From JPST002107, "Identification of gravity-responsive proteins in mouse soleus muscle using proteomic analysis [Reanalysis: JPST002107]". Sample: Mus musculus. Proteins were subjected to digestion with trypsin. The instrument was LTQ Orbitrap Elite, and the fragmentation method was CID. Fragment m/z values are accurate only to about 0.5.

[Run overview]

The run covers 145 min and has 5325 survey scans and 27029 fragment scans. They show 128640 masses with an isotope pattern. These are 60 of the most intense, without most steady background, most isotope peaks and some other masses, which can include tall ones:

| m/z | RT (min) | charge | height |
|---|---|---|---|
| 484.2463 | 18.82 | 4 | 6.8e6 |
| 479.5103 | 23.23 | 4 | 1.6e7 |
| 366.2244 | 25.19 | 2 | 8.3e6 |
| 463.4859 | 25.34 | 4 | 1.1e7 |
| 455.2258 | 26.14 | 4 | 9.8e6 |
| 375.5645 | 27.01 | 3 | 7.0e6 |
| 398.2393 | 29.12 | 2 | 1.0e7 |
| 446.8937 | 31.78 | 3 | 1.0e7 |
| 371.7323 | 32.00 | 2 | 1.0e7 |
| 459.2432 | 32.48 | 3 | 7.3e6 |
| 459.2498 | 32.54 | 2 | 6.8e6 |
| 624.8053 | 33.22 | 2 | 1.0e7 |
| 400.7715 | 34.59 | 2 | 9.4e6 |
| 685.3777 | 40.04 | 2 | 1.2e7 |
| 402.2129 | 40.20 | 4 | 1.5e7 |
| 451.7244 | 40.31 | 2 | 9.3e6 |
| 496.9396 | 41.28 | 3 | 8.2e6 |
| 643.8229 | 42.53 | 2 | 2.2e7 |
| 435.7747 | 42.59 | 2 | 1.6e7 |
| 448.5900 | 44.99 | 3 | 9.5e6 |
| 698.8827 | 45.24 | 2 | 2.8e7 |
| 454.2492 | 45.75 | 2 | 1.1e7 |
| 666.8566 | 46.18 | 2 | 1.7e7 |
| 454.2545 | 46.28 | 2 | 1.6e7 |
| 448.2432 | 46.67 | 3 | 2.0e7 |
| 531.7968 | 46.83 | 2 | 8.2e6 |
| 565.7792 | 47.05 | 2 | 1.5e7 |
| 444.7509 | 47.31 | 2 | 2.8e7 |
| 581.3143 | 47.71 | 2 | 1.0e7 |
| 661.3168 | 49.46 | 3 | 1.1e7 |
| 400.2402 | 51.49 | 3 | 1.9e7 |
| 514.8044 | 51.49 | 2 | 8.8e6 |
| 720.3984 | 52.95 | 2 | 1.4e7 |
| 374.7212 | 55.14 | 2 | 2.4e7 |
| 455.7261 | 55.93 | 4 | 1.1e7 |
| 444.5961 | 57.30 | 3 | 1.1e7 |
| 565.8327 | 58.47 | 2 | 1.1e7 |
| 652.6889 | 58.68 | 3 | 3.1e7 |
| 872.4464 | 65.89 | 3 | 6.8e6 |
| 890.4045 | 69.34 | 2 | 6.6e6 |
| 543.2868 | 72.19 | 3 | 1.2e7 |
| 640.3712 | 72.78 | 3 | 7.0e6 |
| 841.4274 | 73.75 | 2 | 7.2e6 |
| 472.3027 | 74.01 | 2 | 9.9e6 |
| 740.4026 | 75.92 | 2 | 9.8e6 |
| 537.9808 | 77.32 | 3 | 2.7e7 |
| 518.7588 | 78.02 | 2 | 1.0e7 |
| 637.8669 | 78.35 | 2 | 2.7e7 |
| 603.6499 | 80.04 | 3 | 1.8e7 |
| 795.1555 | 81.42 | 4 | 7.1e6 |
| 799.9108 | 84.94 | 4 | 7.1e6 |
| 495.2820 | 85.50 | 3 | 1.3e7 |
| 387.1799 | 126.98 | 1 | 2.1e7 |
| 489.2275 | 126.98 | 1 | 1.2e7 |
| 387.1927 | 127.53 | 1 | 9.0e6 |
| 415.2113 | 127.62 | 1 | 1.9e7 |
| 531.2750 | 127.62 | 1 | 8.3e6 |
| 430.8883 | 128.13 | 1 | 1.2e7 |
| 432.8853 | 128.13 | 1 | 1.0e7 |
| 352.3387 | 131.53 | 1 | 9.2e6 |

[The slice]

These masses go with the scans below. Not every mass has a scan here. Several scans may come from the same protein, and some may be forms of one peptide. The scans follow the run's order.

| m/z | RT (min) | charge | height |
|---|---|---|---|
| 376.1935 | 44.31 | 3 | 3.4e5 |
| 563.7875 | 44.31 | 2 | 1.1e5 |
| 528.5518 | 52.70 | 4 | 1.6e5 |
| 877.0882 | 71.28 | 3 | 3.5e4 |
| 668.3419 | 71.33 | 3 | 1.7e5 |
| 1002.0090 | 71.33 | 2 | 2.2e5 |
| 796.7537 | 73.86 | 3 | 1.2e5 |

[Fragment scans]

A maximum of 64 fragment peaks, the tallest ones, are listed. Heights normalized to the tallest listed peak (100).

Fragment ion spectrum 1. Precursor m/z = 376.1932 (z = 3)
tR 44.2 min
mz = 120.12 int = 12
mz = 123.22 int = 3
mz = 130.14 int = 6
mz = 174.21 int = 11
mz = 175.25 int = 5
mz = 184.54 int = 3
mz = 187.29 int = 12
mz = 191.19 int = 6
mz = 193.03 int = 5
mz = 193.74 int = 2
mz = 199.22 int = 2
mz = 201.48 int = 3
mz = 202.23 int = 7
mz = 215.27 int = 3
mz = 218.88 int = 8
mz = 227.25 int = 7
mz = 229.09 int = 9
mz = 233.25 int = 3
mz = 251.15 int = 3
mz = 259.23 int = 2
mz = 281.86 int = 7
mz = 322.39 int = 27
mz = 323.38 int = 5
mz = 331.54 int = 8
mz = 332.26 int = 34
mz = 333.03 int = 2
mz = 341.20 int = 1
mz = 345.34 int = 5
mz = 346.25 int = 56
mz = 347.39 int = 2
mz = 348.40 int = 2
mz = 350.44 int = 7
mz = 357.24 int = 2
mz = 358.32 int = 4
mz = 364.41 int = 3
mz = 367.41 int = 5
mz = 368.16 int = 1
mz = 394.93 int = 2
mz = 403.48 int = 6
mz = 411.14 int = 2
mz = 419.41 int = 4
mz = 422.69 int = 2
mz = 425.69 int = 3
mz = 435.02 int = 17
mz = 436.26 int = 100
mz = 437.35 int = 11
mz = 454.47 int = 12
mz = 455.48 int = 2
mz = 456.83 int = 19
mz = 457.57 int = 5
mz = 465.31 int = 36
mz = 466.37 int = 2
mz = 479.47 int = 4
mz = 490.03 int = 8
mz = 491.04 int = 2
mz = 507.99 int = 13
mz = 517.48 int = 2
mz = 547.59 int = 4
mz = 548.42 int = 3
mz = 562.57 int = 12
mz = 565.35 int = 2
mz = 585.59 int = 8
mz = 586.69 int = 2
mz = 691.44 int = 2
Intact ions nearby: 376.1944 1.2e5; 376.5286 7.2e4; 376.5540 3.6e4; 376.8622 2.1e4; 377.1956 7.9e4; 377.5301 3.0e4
Top candidate: LHVDPENFR [99%]
Peak annotations: 322.39: y2 | 436.26: y3 | 218.88: y3++ | 350.44: b3 | 465.31: b4 | 562.57: b5 | 281.86: b5++ | 691.44: b6 | 346.25: b6++ | 403.48: b7++ | 120.12: immonium F | 437.35: y3 iso1 | 466.37: b4 iso1

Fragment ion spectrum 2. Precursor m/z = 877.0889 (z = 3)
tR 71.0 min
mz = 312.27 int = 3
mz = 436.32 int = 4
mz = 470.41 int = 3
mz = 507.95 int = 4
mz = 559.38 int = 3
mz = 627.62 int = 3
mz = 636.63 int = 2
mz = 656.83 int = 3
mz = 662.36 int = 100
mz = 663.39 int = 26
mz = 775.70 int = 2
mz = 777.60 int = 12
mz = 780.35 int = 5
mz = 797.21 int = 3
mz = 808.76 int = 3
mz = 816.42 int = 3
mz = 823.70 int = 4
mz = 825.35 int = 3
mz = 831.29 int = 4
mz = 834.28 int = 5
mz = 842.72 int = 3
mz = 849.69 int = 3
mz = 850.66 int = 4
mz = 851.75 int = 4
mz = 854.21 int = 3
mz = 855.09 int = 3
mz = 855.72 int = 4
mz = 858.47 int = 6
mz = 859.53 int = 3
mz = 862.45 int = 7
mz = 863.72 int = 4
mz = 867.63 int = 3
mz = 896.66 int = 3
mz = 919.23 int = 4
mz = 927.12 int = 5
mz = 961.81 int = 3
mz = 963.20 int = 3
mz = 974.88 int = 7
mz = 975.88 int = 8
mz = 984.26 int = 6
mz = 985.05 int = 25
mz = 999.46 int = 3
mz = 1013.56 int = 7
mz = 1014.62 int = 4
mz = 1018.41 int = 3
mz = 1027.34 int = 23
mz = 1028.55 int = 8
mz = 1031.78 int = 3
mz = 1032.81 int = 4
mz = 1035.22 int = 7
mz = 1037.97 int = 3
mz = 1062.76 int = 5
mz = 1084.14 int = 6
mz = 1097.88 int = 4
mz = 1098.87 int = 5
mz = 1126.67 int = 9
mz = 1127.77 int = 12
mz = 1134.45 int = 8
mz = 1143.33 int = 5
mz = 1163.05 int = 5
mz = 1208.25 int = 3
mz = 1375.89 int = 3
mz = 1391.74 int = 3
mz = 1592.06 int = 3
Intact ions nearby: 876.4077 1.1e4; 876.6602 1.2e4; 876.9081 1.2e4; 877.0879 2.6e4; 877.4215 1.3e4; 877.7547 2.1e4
Top candidate: GTFASLSELH(+57.02)C(+57.02)DKLHVDPENFR [35%]; or GTFASLSELHC(+57.02)DK(+57.02)LHVDPENFR [15%]; or GTFASLSELHC(+57.02)D(+57.02)KLHVDPENFR [15%]
These differ only in where the modification sits.
Peak annotations (top candidate): 436.32: y3 | 662.36: y5 | 777.60: y6 | 1013.56: y8 | 1126.67: y9 | 862.45: y13++ | 919.23: y14++ | 1027.34: y16++ | 927.12: b16++ | 1097.88: b19++ | 559.38: b6-H2O | 663.39: y5 iso1 | 1014.62: y8 iso1

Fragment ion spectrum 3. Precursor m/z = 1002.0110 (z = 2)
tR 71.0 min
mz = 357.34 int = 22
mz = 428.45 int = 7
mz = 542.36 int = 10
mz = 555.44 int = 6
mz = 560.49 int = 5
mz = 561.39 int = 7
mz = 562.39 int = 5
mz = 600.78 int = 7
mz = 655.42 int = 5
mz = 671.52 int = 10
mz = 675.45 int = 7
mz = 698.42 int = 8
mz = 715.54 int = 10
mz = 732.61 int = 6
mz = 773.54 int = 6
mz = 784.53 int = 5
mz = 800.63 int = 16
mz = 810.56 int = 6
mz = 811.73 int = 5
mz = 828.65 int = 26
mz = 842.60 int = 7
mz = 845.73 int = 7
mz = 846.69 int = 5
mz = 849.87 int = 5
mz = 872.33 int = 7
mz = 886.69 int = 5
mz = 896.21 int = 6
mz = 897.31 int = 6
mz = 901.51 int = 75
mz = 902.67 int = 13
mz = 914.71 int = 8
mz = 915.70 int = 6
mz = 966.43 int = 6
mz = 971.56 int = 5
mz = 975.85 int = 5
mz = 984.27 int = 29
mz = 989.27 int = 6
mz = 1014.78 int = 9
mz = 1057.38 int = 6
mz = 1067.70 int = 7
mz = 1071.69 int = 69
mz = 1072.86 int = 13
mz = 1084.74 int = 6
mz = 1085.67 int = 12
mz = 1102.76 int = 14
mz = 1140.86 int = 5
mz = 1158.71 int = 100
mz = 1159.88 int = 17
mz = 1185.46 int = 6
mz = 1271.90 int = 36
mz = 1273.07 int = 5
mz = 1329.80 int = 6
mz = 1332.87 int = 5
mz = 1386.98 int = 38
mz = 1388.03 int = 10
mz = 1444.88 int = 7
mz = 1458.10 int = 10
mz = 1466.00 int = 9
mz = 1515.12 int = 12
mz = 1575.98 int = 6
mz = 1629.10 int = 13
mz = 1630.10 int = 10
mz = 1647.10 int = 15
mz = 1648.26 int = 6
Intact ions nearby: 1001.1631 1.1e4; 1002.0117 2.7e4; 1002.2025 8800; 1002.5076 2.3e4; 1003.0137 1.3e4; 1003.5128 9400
Top candidate: IFNNGADLSGITEENAPLK [99%]
Peak annotations: 428.45: y4 | 542.36: y5 | 671.52: y6 | 800.63: y7 | 901.51: y8 | 1014.78: y9 | 1071.69: y10 | 1158.71: y11 | 1271.90: y12 | 1386.98: y13 | 1458.10: y14 | 1515.12: y15 | 1629.10: y16 | 872.33: y17++ | 732.61: b7 | 845.73: b8 | 1102.76: b11 | 1332.87: b13 | 1575.98: b15 | 1647.10: b16 | 1140.86: y11-H2O | 715.54: b7-NH3 | 828.65: b8-NH3 | 914.71: b9-H2O | 971.56: b10-H2O | 1084.74: b11-H2O | 1085.67: b11-NH3 | 1444.88: b14-NH3 | 357.34: y3 or b3-H2O | 846.69: b8 iso1 | 902.67: y8 iso1 | 1072.86: y10 iso1 | 1159.88: y11 iso1 | 1273.07: y12 iso1 | 1388.03: y13 iso1 | 1630.10: y16 iso1 | 1648.26: b16 iso1

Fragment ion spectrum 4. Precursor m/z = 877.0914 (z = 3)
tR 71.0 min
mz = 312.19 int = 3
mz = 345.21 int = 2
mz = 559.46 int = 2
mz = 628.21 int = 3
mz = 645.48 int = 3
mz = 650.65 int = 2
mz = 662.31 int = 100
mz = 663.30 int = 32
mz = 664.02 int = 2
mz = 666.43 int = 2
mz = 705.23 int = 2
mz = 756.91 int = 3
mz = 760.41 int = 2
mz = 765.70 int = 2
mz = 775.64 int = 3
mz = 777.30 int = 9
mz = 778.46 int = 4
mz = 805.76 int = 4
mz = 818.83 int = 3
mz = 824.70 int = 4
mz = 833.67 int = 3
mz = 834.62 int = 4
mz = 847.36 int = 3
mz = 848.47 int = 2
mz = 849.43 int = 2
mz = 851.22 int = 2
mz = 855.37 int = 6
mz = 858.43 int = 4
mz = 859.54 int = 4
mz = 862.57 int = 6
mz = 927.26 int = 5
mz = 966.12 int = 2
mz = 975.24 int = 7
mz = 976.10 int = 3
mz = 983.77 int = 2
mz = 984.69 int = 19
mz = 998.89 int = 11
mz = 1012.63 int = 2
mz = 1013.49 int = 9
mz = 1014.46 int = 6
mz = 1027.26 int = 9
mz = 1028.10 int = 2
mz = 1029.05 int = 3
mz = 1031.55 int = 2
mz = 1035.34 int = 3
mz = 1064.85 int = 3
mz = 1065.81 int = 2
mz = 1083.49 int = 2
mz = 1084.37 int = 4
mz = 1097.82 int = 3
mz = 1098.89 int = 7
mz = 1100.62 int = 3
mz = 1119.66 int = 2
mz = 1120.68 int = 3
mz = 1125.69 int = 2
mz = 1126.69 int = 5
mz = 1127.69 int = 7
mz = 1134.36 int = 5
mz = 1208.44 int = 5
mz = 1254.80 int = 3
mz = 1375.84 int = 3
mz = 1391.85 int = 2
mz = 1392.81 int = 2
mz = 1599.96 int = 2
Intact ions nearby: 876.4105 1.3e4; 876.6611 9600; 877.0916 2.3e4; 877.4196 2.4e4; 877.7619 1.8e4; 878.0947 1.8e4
Top candidate: GTFASLSELH(+57.02)C(+57.02)DKLHVDPENFR [45%]; or (+57.02)-GTFASLSELHC(+57.02)DKLHVDPENFR [15%]; or GTFASLSE(+57.02)LHC(+57.02)DKLHVDPENFR [5%]
These differ only in where the modification sits.
Peak annotations (top candidate): 662.31: y5 | 777.30: y6 | 1013.49: y8 | 1126.69: y9 | 1254.80: y10 | 862.57: y13++ | 1027.26: y16++ | 1100.62: b10 | 984.69: b17++ | 760.41: y6-NH3 | 663.30: y5 iso1 | 778.46: y6 iso1 | 1014.46: y8 iso1

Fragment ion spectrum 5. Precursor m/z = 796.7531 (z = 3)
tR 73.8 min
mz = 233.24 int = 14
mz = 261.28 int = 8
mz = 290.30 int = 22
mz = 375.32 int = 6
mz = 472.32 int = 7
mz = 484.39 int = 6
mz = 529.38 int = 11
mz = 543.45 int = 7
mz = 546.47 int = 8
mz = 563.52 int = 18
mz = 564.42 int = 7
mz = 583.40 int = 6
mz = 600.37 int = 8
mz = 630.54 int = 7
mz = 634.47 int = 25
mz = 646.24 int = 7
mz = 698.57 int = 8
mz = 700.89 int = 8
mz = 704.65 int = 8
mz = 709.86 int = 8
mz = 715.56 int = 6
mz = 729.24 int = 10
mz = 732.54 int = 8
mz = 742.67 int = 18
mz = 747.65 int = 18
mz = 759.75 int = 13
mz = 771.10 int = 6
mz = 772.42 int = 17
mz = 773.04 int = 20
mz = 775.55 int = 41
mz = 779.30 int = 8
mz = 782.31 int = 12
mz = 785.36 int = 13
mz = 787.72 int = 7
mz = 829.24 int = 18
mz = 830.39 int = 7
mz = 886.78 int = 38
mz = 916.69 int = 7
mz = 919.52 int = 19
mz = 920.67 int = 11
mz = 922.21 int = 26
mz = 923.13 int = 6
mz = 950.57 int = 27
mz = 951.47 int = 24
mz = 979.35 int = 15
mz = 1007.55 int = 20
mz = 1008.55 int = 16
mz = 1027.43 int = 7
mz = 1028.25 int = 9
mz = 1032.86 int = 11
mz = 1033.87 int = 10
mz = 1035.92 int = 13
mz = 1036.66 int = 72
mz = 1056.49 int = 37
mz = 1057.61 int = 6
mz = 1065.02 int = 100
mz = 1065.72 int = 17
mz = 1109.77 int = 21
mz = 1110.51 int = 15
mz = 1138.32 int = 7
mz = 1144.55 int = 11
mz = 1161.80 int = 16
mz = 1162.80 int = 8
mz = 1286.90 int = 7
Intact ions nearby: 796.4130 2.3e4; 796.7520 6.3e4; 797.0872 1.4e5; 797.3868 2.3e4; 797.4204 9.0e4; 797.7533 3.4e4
Relative to scan 3, the neutral mass is about 385.23 Da heavier. Shifted by that mass, divided by the ion's charge: scan 3's y6 to 1056.49 (y9 here), y8 to 1286.90 (y11 here), y17++ to 1065.02 (y20++ here).
Top candidate: IFNNGADLSGITEENAPLK(+57.02)LSK [55%]; or IFNNGADLSGITEE(+57.02)NAPLKLSK [5%]; or IFNNGADLSGITEENAPLKLSK(+57.02) [5%]
These differ only in where the modification sits.
Peak annotations (top candidate): 742.67: y6 | 1056.49: y9 | 1286.90: y11 | 700.89: y12++ | 729.24: y13++ | 772.42: y14++ | 829.24: y15++ | 886.78: y16++ | 922.21: y17++ | 950.57: y18++ | 1007.55: y19++ | 1065.02: y20++ | 1138.32: y21++ | 261.28: b2 | 375.32: b3 | 546.47: b5 | 472.32: b4-NH3 | 600.37: b6-NH3 | 779.30: b15-H2O++ | 233.24: a2 | 1057.61: y9 iso1

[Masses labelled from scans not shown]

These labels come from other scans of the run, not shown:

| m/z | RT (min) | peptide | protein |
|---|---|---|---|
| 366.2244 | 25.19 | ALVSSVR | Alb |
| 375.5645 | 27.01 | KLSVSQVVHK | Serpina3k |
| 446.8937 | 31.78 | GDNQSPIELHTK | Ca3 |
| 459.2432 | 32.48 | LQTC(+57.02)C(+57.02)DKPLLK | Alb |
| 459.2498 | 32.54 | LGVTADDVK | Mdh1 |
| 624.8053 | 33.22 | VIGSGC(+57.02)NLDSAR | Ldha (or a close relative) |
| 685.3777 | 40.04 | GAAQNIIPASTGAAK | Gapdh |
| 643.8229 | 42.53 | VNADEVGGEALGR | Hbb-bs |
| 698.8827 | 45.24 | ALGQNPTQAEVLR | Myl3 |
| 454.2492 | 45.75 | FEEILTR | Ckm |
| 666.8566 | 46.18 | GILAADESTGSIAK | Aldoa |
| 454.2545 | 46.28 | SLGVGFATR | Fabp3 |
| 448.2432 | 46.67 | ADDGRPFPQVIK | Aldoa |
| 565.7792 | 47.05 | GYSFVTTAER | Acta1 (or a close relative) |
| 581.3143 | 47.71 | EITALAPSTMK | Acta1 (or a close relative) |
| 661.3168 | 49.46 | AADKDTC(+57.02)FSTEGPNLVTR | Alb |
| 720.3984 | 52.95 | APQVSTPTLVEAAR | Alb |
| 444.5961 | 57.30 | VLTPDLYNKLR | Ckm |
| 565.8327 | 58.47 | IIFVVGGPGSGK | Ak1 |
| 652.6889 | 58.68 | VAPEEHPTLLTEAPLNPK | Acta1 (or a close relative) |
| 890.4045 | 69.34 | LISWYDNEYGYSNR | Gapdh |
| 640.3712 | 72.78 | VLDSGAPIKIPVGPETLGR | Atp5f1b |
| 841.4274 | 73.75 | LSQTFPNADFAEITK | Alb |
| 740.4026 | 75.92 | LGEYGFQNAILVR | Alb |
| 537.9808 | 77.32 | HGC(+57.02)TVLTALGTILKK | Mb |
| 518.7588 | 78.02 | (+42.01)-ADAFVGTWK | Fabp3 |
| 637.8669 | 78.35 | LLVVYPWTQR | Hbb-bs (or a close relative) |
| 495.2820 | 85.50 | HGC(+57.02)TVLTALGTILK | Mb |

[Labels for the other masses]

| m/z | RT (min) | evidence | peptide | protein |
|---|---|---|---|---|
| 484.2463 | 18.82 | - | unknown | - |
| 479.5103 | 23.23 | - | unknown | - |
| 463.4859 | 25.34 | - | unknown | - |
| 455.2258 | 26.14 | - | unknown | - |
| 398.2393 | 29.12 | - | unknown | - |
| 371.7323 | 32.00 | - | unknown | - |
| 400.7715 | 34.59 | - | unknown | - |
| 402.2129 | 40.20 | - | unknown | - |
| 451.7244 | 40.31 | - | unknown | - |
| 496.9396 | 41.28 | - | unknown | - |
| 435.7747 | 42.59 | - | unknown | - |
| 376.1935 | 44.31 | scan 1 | LHVDPENFR | Hbb-bs (or a close relative) |
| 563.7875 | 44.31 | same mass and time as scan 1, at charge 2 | LHVDPENFR | Hbb-bs (or a close relative) |
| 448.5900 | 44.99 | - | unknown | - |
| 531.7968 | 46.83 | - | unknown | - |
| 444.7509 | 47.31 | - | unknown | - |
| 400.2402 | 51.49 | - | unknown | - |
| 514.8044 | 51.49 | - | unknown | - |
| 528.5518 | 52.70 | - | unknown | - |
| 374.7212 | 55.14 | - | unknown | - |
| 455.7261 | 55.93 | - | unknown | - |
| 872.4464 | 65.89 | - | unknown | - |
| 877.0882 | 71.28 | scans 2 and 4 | GTFASLSELH(+57.02)C(+57.02)DKLHVDPENFR (only a guess) | Hbb-bs (or a close relative), if the peptide is right |
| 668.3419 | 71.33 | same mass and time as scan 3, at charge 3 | IFNNGADLSGITEENAPLK | Serpina1b (or a close relative) |
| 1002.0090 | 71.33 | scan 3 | IFNNGADLSGITEENAPLK | Serpina1b (or a close relative) |
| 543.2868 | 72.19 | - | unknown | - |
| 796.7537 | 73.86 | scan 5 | IFNNGADLSGITEENAPLK(+57.02)LSK (uncertain) | Serpina1b (or a close relative), if the peptide is right |
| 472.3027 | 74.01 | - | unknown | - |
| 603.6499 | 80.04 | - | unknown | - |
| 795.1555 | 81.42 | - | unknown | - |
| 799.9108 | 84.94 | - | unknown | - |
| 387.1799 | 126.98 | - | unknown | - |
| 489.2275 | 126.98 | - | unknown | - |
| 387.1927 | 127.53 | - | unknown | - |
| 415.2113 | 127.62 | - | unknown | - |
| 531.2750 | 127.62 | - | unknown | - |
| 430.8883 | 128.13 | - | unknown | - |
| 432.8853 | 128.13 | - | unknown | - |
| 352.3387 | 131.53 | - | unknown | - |